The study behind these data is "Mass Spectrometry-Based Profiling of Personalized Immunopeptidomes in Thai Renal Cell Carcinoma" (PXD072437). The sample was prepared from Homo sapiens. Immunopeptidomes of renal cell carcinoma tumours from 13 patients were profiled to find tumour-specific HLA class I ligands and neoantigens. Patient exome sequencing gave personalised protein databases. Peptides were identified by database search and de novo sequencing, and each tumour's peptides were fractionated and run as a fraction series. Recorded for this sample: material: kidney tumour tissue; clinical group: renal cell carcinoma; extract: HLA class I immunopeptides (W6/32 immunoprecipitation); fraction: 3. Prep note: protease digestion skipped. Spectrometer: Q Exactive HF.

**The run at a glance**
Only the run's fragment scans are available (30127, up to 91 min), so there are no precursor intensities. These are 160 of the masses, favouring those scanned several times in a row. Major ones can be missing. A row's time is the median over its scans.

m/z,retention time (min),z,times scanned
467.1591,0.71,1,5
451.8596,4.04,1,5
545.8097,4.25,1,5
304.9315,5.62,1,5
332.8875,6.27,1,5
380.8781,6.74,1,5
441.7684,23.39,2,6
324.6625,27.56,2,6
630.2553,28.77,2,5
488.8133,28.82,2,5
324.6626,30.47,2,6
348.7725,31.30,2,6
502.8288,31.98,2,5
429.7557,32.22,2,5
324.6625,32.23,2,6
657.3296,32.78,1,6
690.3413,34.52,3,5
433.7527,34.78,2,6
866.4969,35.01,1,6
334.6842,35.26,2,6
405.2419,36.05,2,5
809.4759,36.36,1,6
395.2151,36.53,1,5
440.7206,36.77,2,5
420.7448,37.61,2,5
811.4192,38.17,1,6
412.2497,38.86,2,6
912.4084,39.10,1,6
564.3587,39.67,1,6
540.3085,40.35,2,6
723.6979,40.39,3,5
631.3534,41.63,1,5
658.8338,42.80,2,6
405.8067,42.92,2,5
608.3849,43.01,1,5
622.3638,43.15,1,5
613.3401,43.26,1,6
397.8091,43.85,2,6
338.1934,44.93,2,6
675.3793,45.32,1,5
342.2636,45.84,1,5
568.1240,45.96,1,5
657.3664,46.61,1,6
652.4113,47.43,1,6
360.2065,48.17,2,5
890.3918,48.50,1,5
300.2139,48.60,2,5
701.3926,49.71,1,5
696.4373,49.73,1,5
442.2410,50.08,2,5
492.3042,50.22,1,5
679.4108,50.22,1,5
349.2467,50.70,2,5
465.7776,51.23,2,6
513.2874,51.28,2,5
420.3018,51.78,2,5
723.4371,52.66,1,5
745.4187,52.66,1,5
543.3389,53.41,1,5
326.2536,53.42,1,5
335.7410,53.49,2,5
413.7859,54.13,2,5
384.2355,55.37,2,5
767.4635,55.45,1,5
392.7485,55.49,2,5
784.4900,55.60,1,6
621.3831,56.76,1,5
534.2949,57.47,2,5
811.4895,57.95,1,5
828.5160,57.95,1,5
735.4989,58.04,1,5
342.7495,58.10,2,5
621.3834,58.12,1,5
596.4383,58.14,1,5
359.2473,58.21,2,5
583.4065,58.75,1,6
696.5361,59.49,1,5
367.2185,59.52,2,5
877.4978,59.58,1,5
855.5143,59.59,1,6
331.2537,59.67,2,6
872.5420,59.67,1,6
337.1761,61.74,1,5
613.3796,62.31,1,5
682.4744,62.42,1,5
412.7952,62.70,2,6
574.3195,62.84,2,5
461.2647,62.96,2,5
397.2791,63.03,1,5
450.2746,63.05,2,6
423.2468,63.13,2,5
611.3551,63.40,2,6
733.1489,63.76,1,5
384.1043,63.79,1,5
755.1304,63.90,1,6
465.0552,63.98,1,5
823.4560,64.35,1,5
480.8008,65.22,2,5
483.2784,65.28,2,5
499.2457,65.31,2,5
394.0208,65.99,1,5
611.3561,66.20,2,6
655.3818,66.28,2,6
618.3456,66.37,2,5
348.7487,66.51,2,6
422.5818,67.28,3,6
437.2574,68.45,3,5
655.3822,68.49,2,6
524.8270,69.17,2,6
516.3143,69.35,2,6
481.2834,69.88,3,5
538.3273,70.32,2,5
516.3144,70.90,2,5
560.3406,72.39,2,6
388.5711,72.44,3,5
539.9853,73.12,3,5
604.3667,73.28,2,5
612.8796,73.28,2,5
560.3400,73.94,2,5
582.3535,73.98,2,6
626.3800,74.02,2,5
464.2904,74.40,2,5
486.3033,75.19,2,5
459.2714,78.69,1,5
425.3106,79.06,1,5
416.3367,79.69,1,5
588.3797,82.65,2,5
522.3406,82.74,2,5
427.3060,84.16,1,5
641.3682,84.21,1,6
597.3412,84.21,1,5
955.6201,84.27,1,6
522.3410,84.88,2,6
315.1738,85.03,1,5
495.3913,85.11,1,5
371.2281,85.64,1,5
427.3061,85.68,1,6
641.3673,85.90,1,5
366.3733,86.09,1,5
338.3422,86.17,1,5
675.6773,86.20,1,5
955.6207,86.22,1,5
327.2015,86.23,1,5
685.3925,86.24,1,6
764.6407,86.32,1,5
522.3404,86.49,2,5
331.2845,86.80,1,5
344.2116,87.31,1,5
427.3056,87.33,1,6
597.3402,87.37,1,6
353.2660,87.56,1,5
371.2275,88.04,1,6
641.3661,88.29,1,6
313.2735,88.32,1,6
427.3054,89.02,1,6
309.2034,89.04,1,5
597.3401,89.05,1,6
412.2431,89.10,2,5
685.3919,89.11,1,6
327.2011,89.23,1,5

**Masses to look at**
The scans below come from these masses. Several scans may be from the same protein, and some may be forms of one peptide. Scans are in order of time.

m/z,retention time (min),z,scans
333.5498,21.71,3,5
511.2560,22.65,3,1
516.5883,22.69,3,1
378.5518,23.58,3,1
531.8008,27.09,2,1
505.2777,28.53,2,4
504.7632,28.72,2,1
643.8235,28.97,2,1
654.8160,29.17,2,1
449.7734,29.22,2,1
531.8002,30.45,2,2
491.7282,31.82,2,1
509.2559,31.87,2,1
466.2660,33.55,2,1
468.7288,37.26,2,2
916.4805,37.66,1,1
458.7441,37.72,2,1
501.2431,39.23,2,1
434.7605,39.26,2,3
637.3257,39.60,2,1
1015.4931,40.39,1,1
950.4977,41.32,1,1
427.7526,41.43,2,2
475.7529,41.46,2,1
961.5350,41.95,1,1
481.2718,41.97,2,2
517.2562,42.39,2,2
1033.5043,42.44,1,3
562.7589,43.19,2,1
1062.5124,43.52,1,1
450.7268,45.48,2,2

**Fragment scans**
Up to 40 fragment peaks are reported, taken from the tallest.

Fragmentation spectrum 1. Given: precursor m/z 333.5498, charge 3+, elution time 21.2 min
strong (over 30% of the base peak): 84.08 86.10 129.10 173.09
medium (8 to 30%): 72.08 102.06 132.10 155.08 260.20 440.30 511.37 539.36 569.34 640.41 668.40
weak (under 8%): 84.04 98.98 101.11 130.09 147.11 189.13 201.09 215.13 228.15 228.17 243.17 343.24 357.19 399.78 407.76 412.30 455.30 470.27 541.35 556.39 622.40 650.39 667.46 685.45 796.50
Possible sequences:
1. KQGKVVQVI | 85%
2. EALGRLVKL | 10%
Explained peaks, taking the likeliest candidate: imm(K-NH3) 84.08; imm(L/I) 86.10; imm(V) 72.08; b(6) 640.41; y(1) 132.10; imm(Q-NH3) 84.04; y(6) 2+ 343.24; b(5) 541.35; b(6)-H2O 622.40; y(6) 685.45; a(1) 101.11; internal KVVQ 455.30

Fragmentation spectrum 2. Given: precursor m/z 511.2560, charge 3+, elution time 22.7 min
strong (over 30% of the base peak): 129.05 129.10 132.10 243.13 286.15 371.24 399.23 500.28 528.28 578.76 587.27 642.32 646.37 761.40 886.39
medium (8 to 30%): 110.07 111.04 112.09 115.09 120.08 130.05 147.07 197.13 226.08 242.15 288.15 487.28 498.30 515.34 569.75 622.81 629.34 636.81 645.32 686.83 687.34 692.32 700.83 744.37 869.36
Possible sequences:
1. REIENEDMRVQL | 99%
Explained peaks: b(4) 528.28; b(3) 399.23; b(5) 642.32; y(5) 646.37; y(1) 132.10; y(6) 761.40; b(9)-NH3 2+ 578.76; b(9) 2+ 587.27; b(2) 286.15; a(3) 371.24; b(7) 886.39; y(2)-NH3 243.13; a(4) 500.28; y(5)-NH3 629.34; b(7)-NH3 869.36; y(4)-NH3 498.30; y(2)-H2O 242.15; b(10) 2+ 636.81; internal MR 288.15; b(11) 2+ 700.83; imm(R-NH3) 112.09; b(11)-NH3 2+ 692.32; y(6)-NH3 744.37

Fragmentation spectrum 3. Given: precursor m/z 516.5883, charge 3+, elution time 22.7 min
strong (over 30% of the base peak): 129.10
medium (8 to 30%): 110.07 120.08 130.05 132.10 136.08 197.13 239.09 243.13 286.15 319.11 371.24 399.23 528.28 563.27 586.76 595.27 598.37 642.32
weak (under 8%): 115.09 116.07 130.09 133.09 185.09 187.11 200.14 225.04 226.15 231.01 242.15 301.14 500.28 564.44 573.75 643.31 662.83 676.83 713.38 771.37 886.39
Compared with scan 2, the neutral mass is about 16.00 Da heavier. The peaks in common include scan 2's b(2), b(3), b(4), b(5), b(7) and y(1). Shifted by that mass, divided by the ion's charge: scan 2's b(9) 2+ to 595.27.
Possible sequences:
1. REIENEDM[Oxidation]RVQL | 99%
Explained peaks: b(3) 399.23; b(4) 528.28; b(5) 642.32; y(1) 132.10; y(2)-NH3 243.13; b(2) 286.15; b(9) 2+ 595.27; y(5)-CH4SO 598.37; b(9)-NH3 2+ 586.76; a(3) 371.24; y(2)-H2O 242.15; b(7) 886.39; a(4) 500.28; b(6) 771.37

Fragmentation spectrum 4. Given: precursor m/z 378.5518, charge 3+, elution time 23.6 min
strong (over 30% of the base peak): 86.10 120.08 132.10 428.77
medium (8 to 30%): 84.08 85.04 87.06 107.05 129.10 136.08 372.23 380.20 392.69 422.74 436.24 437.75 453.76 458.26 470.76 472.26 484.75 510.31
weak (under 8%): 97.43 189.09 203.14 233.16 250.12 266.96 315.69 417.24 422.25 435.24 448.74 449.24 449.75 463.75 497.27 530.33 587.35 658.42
Possible sequences:
1. NYIRDRLAL | 99%
Explained peaks: imm(L/I) 86.10; y(7) 2+ 428.77; y(1) 132.10; y(6) 2+ 372.23; a(1) 87.06; imm(Y) 136.08; y(8) 2+ 510.31; a(2) 250.12; y(5) 587.35; y(2) 203.14

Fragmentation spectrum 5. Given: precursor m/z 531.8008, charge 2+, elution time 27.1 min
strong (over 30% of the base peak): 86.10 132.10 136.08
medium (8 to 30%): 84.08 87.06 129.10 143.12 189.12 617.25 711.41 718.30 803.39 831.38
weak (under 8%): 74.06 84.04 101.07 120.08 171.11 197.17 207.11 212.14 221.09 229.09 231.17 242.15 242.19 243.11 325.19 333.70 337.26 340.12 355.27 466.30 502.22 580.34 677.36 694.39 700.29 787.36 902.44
Possible sequences:
1. KLLQNNYGL | 99%
Explained peaks: imm(L/I) 86.10; imm(Y) 136.08; y(1) 132.10; y(2) 189.12; imm(K-NH3) 84.08; imm(N) 87.06; b(6) 711.41; b(6)-NH3 694.39; b(3) 355.27; internal NN 229.09; imm(Q) 101.07; b(3)-H2O 337.26; internal YG 221.09; imm(Q-NH3) 84.04; internal LQ 242.15; b(2) 242.19; y(2)-H2O 171.11; b(5)-NH3 580.34; b(4)-NH3 466.30; internal QN 243.11

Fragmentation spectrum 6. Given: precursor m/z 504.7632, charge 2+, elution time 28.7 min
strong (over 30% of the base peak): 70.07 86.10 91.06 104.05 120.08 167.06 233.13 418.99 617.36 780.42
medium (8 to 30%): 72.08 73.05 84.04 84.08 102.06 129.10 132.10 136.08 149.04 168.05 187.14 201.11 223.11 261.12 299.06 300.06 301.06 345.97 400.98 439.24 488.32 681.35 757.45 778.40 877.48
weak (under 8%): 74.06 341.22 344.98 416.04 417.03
Possible sequences:
1. MPYELTRV | 99%
Explained peaks: imm(P) 70.07; imm(M) 104.05; imm(L/I) 86.10; y(6) 780.42; y(5) 617.36; internal PY-CO 233.13; y(7) 877.48; imm(E) 102.06; imm(Y) 136.08; y(4) 488.32; imm(V) 72.08; imm(E-H2O) 84.04; y(7) 2+ 439.24; internal PY 261.12; a(2) 201.11; imm(T) 74.06

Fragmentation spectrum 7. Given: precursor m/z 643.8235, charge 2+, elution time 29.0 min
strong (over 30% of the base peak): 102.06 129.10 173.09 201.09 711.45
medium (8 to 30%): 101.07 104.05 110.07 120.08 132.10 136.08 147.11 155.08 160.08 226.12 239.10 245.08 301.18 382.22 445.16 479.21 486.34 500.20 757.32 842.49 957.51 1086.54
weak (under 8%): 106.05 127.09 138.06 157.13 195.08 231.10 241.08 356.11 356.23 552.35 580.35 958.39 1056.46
Possible sequences:
1. AEEDMPQRVVL | 99%
Explained peaks: b(2) 201.09; y(6) 711.45; a(2) 173.09; imm(E) 102.06; y(7) 842.49; imm(M) 104.05; y(9) 1086.54; imm(Q) 101.07; internal PQR 382.22; y(8) 957.51; internal ED 245.08; b(4) 445.16; y(1) 132.10; b(8) 2+ 479.21; y(4) 486.34; internal PQ 226.12; internal PQRVV 580.35; b(9) 1056.46; y(6) 2+ 356.23

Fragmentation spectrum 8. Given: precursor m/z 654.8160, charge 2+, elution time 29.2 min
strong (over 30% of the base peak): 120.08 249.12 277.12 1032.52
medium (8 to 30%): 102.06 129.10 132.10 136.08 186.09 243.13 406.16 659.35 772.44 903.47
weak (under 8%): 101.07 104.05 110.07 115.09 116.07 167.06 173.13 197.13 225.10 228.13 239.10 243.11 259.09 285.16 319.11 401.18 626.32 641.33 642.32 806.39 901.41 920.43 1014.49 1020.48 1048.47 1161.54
Possible sequences:
1. FEEMIRNQEL | 99%
Explained peaks: imm(F) 120.08; a(2) 249.12; b(2) 277.12; y(8) 1032.52; y(7) 903.47; imm(E) 102.06; b(3) 406.16; y(5) 659.35; y(2)-H2O 243.13; y(6) 772.44; y(1) 132.10; imm(Q) 101.07; imm(M) 104.05; y(5)-NH3 642.32; internal EE 259.09; internal NQ 243.11; y(5)-H2O 641.33; b(7) 920.43; b(6) 806.39

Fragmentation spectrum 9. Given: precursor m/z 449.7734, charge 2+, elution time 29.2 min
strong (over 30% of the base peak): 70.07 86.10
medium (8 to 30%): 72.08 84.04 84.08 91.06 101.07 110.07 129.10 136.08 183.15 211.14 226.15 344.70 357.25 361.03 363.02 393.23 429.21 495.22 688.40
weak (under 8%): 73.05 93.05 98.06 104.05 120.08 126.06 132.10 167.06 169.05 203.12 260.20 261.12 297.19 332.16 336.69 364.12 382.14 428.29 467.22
Possible sequences:
1. LPPYAPKL | 99%
Explained peaks: imm(P) 70.07; imm(L/I) 86.10; a(2) 183.15; y(3) 357.25; internal PK 226.15; imm(Y) 136.08; y(6) 688.40; y(7) 2+ 393.23; imm(K-NH3) 84.08; internal PPYA 429.21; b(2) 211.14; y(6) 2+ 344.70; y(4) 428.29; y(1) 132.10; y(2) 260.20; internal PYA 332.16; internal PY 261.12; internal APK 297.19

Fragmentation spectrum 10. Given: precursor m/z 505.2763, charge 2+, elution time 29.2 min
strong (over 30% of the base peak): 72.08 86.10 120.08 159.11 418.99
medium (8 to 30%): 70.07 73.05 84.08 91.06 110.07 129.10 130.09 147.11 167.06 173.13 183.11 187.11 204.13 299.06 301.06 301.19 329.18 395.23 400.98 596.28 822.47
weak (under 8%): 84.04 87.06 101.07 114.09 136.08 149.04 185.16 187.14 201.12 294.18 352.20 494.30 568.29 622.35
Possible sequences:
1. [Gln->pyro-Glu]-QVFTHLPGK | 98%
Explained peaks: imm(L/I) 86.10; imm(F) 120.08; imm(V) 72.08; y(3) 301.19; y(1)-H2O 129.10; imm(K-NH3) 84.08; imm(H) 110.07; y(2)-NH3 187.11; imm(P) 70.07; y(1) 147.11; a(2) 183.11; y(1)-NH3 130.09; b(5) 596.28; y(2) 204.13; imm(Q) 101.07; a(5) 568.29; a(1) 84.04; internal THL 352.20

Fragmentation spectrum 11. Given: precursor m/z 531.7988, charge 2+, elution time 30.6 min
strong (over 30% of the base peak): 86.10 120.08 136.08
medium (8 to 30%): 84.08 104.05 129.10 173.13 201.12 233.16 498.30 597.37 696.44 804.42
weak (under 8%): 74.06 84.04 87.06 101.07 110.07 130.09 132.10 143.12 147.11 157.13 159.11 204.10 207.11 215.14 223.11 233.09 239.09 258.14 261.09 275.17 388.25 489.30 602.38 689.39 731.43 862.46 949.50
Possible sequences:
1. LSMELTIQK | 99%
Explained peaks: imm(L/I) 86.10; y(1)-H2O 129.10; a(2) 173.13; imm(M) 104.05; imm(K-NH3) 84.08; b(2) 201.12; y(2) 275.17; y(5) 602.38; y(1) 147.11; y(2)-NH3 258.14; y(4) 489.30; internal LT 215.14; imm(T) 74.06; imm(Q) 101.07; y(6) 731.43; y(8) 949.50; internal ME-CO 233.09; y(7) 862.46; internal ME 261.09; imm(E-H2O) 84.04; y(1)-NH3 130.09; y(3) 388.25

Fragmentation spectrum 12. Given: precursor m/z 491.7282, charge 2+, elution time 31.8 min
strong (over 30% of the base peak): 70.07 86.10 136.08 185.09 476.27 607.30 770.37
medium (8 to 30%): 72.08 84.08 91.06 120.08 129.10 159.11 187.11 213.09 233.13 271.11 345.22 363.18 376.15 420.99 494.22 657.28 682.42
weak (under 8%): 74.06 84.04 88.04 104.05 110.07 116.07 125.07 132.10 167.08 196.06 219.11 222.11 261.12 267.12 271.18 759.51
Possible sequences:
1. DPYMMGRI | 99%
Explained peaks: imm(P) 70.07; imm(Y) 136.08; y(5) 607.30; imm(L/I) 86.10; a(2) 185.09; y(4) 476.27; y(6) 770.37; b(2) 213.09; internal PY-CO 233.13; y(3) 345.22; b(3) 376.15; a(1) 88.04; internal PY 261.12; y(1) 132.10; imm(M) 104.05; y(2)-NH3 271.18

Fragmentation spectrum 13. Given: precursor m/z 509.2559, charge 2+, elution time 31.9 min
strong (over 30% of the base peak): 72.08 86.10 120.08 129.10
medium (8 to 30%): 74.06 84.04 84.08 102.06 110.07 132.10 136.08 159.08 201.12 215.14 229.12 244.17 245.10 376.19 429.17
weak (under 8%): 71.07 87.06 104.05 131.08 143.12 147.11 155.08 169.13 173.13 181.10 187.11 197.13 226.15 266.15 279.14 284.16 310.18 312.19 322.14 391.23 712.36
Possible sequences:
1. TGFSYAFPK | 99%
Explained peaks: imm(F) 120.08; y(1)-H2O 129.10; imm(K-NH3) 84.08; y(2) 244.17; a(1) 74.06; imm(Y) 136.08; b(2) 159.08; a(2) 131.08; y(2)-H2O 226.15; y(1) 147.11; internal SYA 322.14; y(3) 391.23; y(6) 712.36

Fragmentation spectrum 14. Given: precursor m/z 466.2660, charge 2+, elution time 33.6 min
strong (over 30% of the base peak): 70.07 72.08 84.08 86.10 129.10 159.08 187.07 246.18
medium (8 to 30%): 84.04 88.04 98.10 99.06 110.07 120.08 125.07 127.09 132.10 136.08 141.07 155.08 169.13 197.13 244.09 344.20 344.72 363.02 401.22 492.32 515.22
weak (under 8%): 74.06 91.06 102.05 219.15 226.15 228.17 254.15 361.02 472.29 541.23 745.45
Possible sequences:
1. DAGPVFVKV | 98%
Explained peaks: a(2) 159.08; imm(P) 70.07; imm(V) 72.08; b(2) 187.07; imm(K-NH3) 84.08; y(2) 246.18; internal GP 155.08; imm(F) 120.08; y(4) 492.32; internal PV 197.13; internal PVF 344.20; internal PV-CO 169.13; a(1) 88.04; internal GP-CO 127.09; y(6) 2+ 344.72; b(3) 244.09; internal GPVF 401.22; y(2)-H2O 228.17; y(7) 745.45; internal GPV 254.15

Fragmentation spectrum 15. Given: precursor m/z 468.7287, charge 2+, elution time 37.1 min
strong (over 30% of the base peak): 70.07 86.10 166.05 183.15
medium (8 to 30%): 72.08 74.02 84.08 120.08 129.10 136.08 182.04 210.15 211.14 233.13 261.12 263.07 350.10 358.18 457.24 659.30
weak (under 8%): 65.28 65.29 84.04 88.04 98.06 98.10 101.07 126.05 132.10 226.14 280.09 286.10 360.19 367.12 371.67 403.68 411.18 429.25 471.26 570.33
Possible sequences:
1. LPPYVSNM[Oxidation] | 99%
Explained peaks: imm(P) 70.07; imm(L/I) 86.10; y(1) 166.05; a(2) 183.15; imm(V) 72.08; internal PY 261.12; b(2) 211.14; imm(Y) 136.08; internal PPYV 457.24; y(2)-NH3 263.07; y(3)-NH3 350.10; internal PY-CO 233.13; internal PPY 358.18; internal PYV 360.19; b(4) 471.26; y(2) 280.09; b(5) 570.33; y(3) 367.12

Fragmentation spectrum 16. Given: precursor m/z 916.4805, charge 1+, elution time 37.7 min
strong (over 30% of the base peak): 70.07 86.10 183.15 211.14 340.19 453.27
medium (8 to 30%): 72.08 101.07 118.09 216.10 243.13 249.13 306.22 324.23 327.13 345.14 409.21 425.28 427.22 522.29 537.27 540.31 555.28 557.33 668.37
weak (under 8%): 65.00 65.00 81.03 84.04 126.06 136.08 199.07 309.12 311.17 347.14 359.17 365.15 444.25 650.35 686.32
Possible sequences:
1. LPIESQMV | 99%
Explained peaks: b(2) 211.14; imm(P) 70.07; internal PIE 340.19; a(2) 183.15; imm(L/I) 86.10; b(4) 453.27; internal ESQ-H2O 327.13; imm(Q) 101.07; internal SQ 216.10; b(3) 324.23; internal PIES 427.22; internal ESQ 345.14; internal PIESQ 555.28; b(5) 540.31; y(1) 118.09; y(2) 249.13; a(4) 425.28; b(5)-H2O 522.29; imm(V) 72.08; internal IE 243.13; internal PIESQM 686.32; internal SQM 347.14; b(6)-H2O 650.35; imm(E-H2O) 84.04; y(3)-H2O 359.17

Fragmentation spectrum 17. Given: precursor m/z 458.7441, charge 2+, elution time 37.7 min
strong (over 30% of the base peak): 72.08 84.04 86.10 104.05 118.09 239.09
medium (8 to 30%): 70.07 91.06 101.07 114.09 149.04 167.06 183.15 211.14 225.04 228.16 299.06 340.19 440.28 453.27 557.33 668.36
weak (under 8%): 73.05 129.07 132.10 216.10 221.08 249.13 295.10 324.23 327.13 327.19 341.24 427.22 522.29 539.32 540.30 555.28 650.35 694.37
Same neutral mass as scan 16, in a different charge state and at about the same time. Recurring here: that scan's b(2), b(3), b(4), b(5), y(1) and y(2).
Possible sequences:
1. LPIESQMV | 99%
Explained peaks: imm(M) 104.05; imm(V) 72.08; y(1) 118.09; imm(L/I) 86.10; imm(E-H2O) 84.04; b(2) 211.14; internal PIE 340.19; a(2) 183.15; imm(P) 70.07; b(4) 453.27; imm(Q) 101.07; b(6) 668.36; b(3) 324.23; internal PIESQ 555.28; y(2) 249.13; b(5) 540.30; b(5)-H2O 522.29; b(6)-H2O 650.35; internal SQ 216.10; internal PIES 427.22

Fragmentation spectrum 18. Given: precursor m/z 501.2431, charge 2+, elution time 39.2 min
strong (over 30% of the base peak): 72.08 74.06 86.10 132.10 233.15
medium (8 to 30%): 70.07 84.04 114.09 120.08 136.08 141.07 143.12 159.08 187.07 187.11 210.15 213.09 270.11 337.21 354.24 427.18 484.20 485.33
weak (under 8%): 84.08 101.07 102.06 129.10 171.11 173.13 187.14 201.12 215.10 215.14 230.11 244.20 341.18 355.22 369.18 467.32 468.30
Possible sequences:
1. GEGPDVDVTL | 90%
Explained peaks: imm(L/I) 86.10; y(1) 132.10; imm(T) 74.06; y(2) 233.15; imm(V) 72.08; imm(P) 70.07; a(2) 159.08; internal GPD 270.11; b(2) 187.07; internal DV-CO 187.11; imm(E-H2O) 84.04; internal PD 213.09; internal PDVD 427.18; y(1)-H2O 114.09; internal DV 215.10; y(2)-H2O 215.14; imm(E) 102.06; internal GPDV 369.18; internal VT 201.12; internal VT-CO 173.13

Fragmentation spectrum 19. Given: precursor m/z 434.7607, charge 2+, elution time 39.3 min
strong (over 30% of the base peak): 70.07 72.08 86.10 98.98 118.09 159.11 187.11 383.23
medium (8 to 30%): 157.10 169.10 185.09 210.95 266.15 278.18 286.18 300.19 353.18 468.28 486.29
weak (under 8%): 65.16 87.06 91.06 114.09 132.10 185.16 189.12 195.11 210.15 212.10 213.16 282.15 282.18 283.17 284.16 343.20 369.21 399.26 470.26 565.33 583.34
Possible sequences:
1. ALTPSLPGL | 45%
2. VLEQIPGI | 35%
3. IAVADIPGI | 10%
Explained peaks, taking the likeliest candidate: imm(P) 70.07; imm(L/I) 86.10; b(4) 383.23; b(3) 286.18; y(5)-H2O 468.28; y(5) 486.29; y(2) 189.12; y(1) 132.10; y(1)-H2O 114.09; b(6)-H2O 565.33; b(5) 470.26; y(4) 399.26; b(6) 583.34

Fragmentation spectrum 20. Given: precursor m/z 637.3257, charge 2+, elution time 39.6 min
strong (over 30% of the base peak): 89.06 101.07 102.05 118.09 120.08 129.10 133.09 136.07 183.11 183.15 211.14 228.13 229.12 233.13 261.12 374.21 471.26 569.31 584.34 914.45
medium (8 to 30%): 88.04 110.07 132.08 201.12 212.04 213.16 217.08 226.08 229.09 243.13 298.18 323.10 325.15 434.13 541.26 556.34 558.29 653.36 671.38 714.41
Possible sequences:
1. IPYPLSENNQV | 99%
Explained peaks: imm(Y) 136.07; b(2) 211.14; a(2) 183.15; imm(Q) 101.07; y(2)-NH3 229.12; b(3) 374.21; imm(E) 102.05; b(5) 584.34; y(2)-H2O 228.13; y(1) 118.09; b(8) 914.45; b(4) 471.26; internal PLSEN 541.26; a(5) 556.34; b(6) 671.38; internal PLS 298.18; internal PYPLS 558.29; b(6)-H2O 653.36

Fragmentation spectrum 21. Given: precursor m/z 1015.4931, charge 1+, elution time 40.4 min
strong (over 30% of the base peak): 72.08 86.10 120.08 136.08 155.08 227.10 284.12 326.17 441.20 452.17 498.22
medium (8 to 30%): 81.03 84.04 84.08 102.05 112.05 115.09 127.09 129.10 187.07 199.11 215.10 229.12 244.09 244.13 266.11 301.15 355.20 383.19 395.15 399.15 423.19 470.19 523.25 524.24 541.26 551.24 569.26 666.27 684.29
Possible sequences:
1. GEGPEVDVTL | 99%
Explained peaks: internal EGP 284.12; internal PEVD 441.20; internal PEV 326.17; imm(V) 72.08; b(5)-H2O 452.17; imm(L/I) 86.10; internal GPEV 383.19; b(6)-H2O 551.24; a(6) 541.26; b(7)-H2O 666.27; imm(E-H2O) 84.04; b(3) 244.09; b(7) 684.29; b(5) 470.19; b(6) 569.26; internal EGP-H2O 266.11; b(2) 187.07; imm(E) 102.05

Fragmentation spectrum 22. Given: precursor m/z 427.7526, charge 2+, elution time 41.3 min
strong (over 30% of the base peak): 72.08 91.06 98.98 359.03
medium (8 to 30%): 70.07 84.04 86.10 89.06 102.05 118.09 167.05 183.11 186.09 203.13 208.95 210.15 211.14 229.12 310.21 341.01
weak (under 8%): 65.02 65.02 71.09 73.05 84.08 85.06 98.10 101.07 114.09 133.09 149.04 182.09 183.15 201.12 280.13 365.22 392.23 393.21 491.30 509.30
Possible sequences:
1. QAPLVVEV | 90%
Explained peaks: imm(V) 72.08; y(1) 118.09; y(2)-H2O 229.12; imm(E) 102.05; imm(L/I) 86.10; internal PLV 310.21; imm(P) 70.07; imm(E-H2O) 84.04; b(4)-NH3 393.21; b(4)-H2O 392.23; b(3)-NH3 280.13; b(5) 509.30; b(5)-H2O 491.30; b(2)-H2O 182.09; a(1) 101.07

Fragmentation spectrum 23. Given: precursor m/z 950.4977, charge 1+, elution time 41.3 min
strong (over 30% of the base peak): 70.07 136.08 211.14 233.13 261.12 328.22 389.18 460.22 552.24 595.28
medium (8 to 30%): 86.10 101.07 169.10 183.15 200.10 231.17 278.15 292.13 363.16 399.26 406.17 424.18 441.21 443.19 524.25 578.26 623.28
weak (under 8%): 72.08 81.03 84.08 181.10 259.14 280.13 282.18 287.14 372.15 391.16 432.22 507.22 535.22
Possible sequences:
1. YPYQAPLV | 99%
Explained peaks: imm(P) 70.07; internal PYQ 389.18; b(2) 261.12; imm(Y) 136.08; a(2) 233.13; internal PYQA 460.22; y(3) 328.22; internal PL 211.14; a(5) 595.28; b(4) 552.24; internal PL-CO 183.15; b(5) 623.28; internal YQ 292.13; b(3) 424.18; imm(L/I) 86.10; imm(Q) 101.07; internal QA 200.10; internal YQA 363.16; y(4) 399.26; internal AP 169.10; y(2) 231.17; a(4) 524.25; internal APL 282.18; imm(V) 72.08; b(4)-NH3 535.22

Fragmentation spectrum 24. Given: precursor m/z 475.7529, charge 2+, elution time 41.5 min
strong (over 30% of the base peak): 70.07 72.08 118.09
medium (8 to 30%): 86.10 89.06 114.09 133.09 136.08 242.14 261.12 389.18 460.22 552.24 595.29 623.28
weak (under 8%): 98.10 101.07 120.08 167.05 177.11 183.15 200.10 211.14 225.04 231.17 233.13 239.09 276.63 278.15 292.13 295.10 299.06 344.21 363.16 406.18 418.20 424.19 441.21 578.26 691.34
The same neutral mass as scan 23, in a different charge state and at about the same time. The peaks in common include scan 23's b(2), b(3), b(4), b(5) and y(2).
Possible sequences:
1. YPYQAPLV | 99%
Explained peaks: imm(P) 70.07; imm(V) 72.08; y(1) 118.09; b(5) 623.28; imm(L/I) 86.10; internal PYQ 389.18; internal PYQA 460.22; a(5) 595.29; b(4) 552.24; b(2) 261.12; imm(Y) 136.08; a(2) 233.13; internal PL-CO 183.15; internal PL 211.14; internal QA 200.10; internal YQA 363.16; internal YQ 292.13; y(2) 231.17; b(3) 424.19; b(3)-H2O 406.18; imm(Q) 101.07

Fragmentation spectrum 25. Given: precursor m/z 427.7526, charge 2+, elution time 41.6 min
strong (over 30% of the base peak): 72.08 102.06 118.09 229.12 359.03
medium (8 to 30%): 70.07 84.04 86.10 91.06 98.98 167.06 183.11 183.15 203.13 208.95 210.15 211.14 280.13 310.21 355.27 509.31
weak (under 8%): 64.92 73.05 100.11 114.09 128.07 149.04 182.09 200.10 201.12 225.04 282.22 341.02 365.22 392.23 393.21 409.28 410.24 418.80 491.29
Possible sequences:
1. QAPLVVEV | 95%
Explained peaks: imm(V) 72.08; y(1) 118.09; y(2)-H2O 229.12; imm(E) 102.06; internal PL 211.14; internal PLV 310.21; imm(P) 70.07; imm(L/I) 86.10; imm(E-H2O) 84.04; b(5) 509.31; b(3)-NH3 280.13; internal PL-CO 183.15; b(4)-NH3 393.21; b(4)-H2O 392.23; b(4) 410.24; b(5)-H2O 491.29; b(2)-H2O 182.09; b(2) 200.10

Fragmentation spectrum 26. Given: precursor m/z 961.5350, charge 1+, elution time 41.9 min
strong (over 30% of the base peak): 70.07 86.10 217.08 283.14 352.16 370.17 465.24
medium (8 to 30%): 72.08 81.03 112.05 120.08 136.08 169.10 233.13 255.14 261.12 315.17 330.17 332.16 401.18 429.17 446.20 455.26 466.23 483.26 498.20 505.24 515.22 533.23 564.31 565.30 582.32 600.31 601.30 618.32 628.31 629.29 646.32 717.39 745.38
Possible sequences:
1. YPANSIVVV | 99%
Explained peaks: imm(P) 70.07; internal PAN 283.14; internal PANS 370.17; imm(L/I) 86.10; a(6) 618.32; imm(Y) 136.08; b(2) 261.12; b(4) 446.20; a(2) 233.13; internal PANSIV 582.32; b(6)-H2O 628.31; internal NSI 315.17; b(3) 332.16; internal PA 169.10; b(6) 646.32; b(5) 533.23; imm(V) 72.08; b(5)-H2O 515.22; b(6)-NH3 629.29; a(5) 505.24; b(4)-NH3 429.17; b(7) 745.38; a(7) 717.39

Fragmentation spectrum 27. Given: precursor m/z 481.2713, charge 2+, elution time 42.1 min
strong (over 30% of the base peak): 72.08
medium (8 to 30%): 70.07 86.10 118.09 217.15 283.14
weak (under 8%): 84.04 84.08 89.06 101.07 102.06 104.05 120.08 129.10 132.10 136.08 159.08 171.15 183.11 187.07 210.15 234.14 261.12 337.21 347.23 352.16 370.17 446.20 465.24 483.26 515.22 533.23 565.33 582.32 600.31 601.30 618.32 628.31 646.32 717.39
Same neutral mass as scan 26, at another charge and at about the same time. Shared peaks include scan 26's b(2), b(4), b(5) and b(6).
Possible sequences:
1. YPANSIVVV | 99%
Explained peaks: imm(V) 72.08; y(1) 118.09; imm(L/I) 86.10; imm(P) 70.07; y(2) 217.15; internal PAN 283.14; internal PANS 370.17; a(6) 618.32; b(6) 646.32; imm(Y) 136.08; b(6)-H2O 628.31; b(5) 533.23; internal PANSI 483.26; b(5)-H2O 515.22; internal PANSIV 582.32; b(2) 261.12; b(4) 446.20

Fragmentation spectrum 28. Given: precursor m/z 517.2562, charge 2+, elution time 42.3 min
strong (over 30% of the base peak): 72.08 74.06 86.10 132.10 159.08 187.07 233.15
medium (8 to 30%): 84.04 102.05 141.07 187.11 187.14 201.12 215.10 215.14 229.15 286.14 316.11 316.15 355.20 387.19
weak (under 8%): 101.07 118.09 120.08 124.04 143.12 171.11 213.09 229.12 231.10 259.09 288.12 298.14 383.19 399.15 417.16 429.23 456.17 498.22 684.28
Possible sequences:
1. GEETGIDVTL | 99%
Explained peaks: imm(L/I) 86.10; y(1) 132.10; y(2) 233.15; imm(T) 74.06; b(2) 187.07; a(2) 159.08; imm(V) 72.08; imm(E) 102.05; internal DV-CO 187.11; internal DV 215.10; internal TGID 387.19; internal GID 286.14; y(2)-H2O 215.14; internal DVT 316.15; b(3) 316.11; imm(E-H2O) 84.04; internal VT 201.12; internal ET-H2O 213.09; internal GI-CO 143.12; internal EE 259.09; internal GI 171.11; b(7)-H2O 684.28; b(4)-H2O 399.15; b(4) 417.16; internal DVT-H2O 298.14; y(4)-H2O 429.23; b(5)-H2O 456.17; internal ET 231.10; a(3) 288.12; internal ID 229.12

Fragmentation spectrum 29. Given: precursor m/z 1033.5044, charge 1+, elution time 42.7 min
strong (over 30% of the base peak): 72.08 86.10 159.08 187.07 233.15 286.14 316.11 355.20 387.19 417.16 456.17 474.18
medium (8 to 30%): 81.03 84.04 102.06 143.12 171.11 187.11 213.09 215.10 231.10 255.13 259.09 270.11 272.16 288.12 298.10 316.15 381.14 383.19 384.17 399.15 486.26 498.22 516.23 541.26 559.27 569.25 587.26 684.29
Same neutral mass as scan 28, at another charge and at about the same time. The peaks in common include that scan's b(2), b(3), b(4) and y(2).
Possible sequences:
1. GEETGIDVTL | 99%
Explained peaks: imm(L/I) 86.10; b(2) 187.07; internal TGID 387.19; b(3) 316.11; internal GID 286.14; y(2) 233.15; a(2) 159.08; b(5)-H2O 456.17; b(5) 474.18; imm(V) 72.08; b(4) 417.16; internal ET-H2O 213.09; internal ET 231.10; internal EE 259.09; b(6)-H2O 569.25; a(3) 288.12; imm(E) 102.06; internal DVT 316.15; internal DV 215.10; a(6) 559.27; internal GI 171.11; internal GI-CO 143.12; internal DV-CO 187.11; b(7)-H2O 684.29; b(6) 587.26; internal TGI 272.16; imm(E-H2O) 84.04

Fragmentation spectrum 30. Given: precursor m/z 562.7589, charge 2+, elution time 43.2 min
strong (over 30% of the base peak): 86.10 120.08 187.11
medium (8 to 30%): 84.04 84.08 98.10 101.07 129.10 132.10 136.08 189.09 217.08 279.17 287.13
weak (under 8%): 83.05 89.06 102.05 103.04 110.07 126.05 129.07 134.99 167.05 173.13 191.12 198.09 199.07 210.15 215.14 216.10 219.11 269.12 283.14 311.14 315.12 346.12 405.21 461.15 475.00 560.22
Possible sequences:
1. SEEDVSQAFL | 99%
Explained peaks: imm(F) 120.08; imm(L/I) 86.10; internal VS 187.11; y(1) 132.10; imm(E-H2O) 84.04; b(2) 217.08; y(2) 279.17; imm(Q) 101.07; a(2) 189.09; internal SQA 287.13; b(5) 560.22; b(4) 461.15; internal SQ 216.10; internal AF-CO 191.12; imm(E) 102.05; b(3) 346.12; internal SQ-H2O 198.09; internal AF 219.11; b(2)-H2O 199.07; internal SQA-H2O 269.12

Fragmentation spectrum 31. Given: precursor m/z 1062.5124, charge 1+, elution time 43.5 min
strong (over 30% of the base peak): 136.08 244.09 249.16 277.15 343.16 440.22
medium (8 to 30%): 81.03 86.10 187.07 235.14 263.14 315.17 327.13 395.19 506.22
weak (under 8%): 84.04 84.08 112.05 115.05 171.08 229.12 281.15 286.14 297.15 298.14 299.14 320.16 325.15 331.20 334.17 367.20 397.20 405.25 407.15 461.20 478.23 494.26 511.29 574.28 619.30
Possible sequences:
1. LYYVGGEVY | 90%
Explained peaks: b(2) 277.15; imm(Y) 136.08; a(2) 249.16; internal GGE 244.09; internal VGGE 343.16; b(3) 440.22; imm(L/I) 86.10; y(2)-H2O 263.14; internal YY 327.13; y(5)-H2O 506.22; internal GE 187.07; internal YY-CO 299.14; y(2) 281.15; internal GG 115.05; internal GEV 286.14; internal YVG 320.16; internal EV 229.12; imm(E-H2O) 84.04

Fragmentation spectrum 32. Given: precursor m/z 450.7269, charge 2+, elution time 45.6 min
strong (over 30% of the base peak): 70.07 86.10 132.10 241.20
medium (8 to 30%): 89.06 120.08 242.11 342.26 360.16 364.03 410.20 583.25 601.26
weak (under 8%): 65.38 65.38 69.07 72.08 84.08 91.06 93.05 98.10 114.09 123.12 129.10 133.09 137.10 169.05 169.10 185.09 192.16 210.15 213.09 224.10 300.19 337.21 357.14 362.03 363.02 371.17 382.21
Possible sequences:
1. DPFPGSPAI | 90%
Explained peaks: imm(P) 70.07; imm(L/I) 86.10; y(1) 132.10; imm(F) 120.08; b(6) 601.26; b(3) 360.16; b(6)-H2O 583.25; internal PGS 242.11; internal PGSPA 410.20; b(2) 213.09; internal PA 169.10; a(2) 185.09; internal PGS-H2O 224.10; y(3) 300.19; y(1)-H2O 114.09

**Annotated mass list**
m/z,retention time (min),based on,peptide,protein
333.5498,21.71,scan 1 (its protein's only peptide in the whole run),KQGKVVQVI,MRPL24 (rests on one peptide)
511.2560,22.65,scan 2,REIENEDMRVQL,DIAPH1
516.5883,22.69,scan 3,REIENEDM[Oxidation]RVQL,DIAPH1
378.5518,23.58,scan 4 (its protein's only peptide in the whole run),NYIRDRLAL,NIN (rests on one peptide)
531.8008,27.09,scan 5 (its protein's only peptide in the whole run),KLLQNNYGL,RGS5 (rests on one peptide)
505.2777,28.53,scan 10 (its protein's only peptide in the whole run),[Gln->pyro-Glu]-QVFTHLPGK,EXOC6 (rests on one peptide)
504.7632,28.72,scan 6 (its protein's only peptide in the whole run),MPYELTRV,PTPRF (rests on one peptide)
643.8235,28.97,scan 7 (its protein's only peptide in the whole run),AEEDMPQRVVL,MDC1 (rests on one peptide)
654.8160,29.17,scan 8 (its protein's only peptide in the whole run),FEEMIRNQEL,STAMBP (rests on one peptide)
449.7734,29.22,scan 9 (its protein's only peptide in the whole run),LPPYAPKL,ZC3H6 (rests on one peptide)
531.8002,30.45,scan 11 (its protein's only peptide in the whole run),LSMELTIQK,ZW10 (rests on one peptide)
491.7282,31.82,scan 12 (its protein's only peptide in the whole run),DPYMMGRI,SEPHS1 (or a close relative) (rests on one peptide)
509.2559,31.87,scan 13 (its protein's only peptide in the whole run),TGFSYAFPK,SLC16A3 (rests on one peptide)
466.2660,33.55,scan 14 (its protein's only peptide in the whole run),DAGPVFVKV,FN3K (rests on one peptide)
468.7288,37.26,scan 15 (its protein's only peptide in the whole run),LPPYVSNM[Oxidation],WDR91 (rests on one peptide)
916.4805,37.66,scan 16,LPIESQMV,SNRNP200
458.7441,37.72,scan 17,LPIESQMV,SNRNP200
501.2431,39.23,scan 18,GEGPDVDVTL,AHNAK
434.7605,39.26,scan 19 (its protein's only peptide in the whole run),ALTPSLPGL (only a guess),"VAX2, if the peptide is right (rests on one peptide)"
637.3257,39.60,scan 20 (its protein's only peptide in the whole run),IPYPLSENNQV,SQLE (rests on one peptide)
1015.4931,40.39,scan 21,GEGPEVDVTL,AHNAK
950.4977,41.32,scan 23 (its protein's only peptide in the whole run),YPYQAPLV,DHX57 (rests on one peptide)
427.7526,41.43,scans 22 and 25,QAPLVVEV,HSPG2
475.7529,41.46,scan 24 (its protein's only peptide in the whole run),YPYQAPLV,DHX57 (rests on one peptide)
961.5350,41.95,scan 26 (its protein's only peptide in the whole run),YPANSIVVV,BRI3 (rests on one peptide)
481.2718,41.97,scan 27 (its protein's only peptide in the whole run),YPANSIVVV,BRI3 (rests on one peptide)
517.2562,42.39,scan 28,GEETGIDVTL,AHNAK
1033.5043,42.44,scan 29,GEETGIDVTL,AHNAK
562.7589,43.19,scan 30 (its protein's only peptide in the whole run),SEEDVSQAFL,MYLK (rests on one peptide)
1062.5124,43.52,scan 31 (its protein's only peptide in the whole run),LYYVGGEVY,SMAD5 (or a close relative) (rests on one peptide)
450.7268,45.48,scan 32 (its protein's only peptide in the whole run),DPFPGSPAI,INTS5 (rests on one peptide)

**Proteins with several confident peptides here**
- Scans 18, 21, 28 and 29: 3 peptides of Neuroblast differentiation-associated protein AHNAK (AHNAK, Q09666). These scans cover residues 446-455, 3617-3626 and 4331-4340 of its 5890 residues.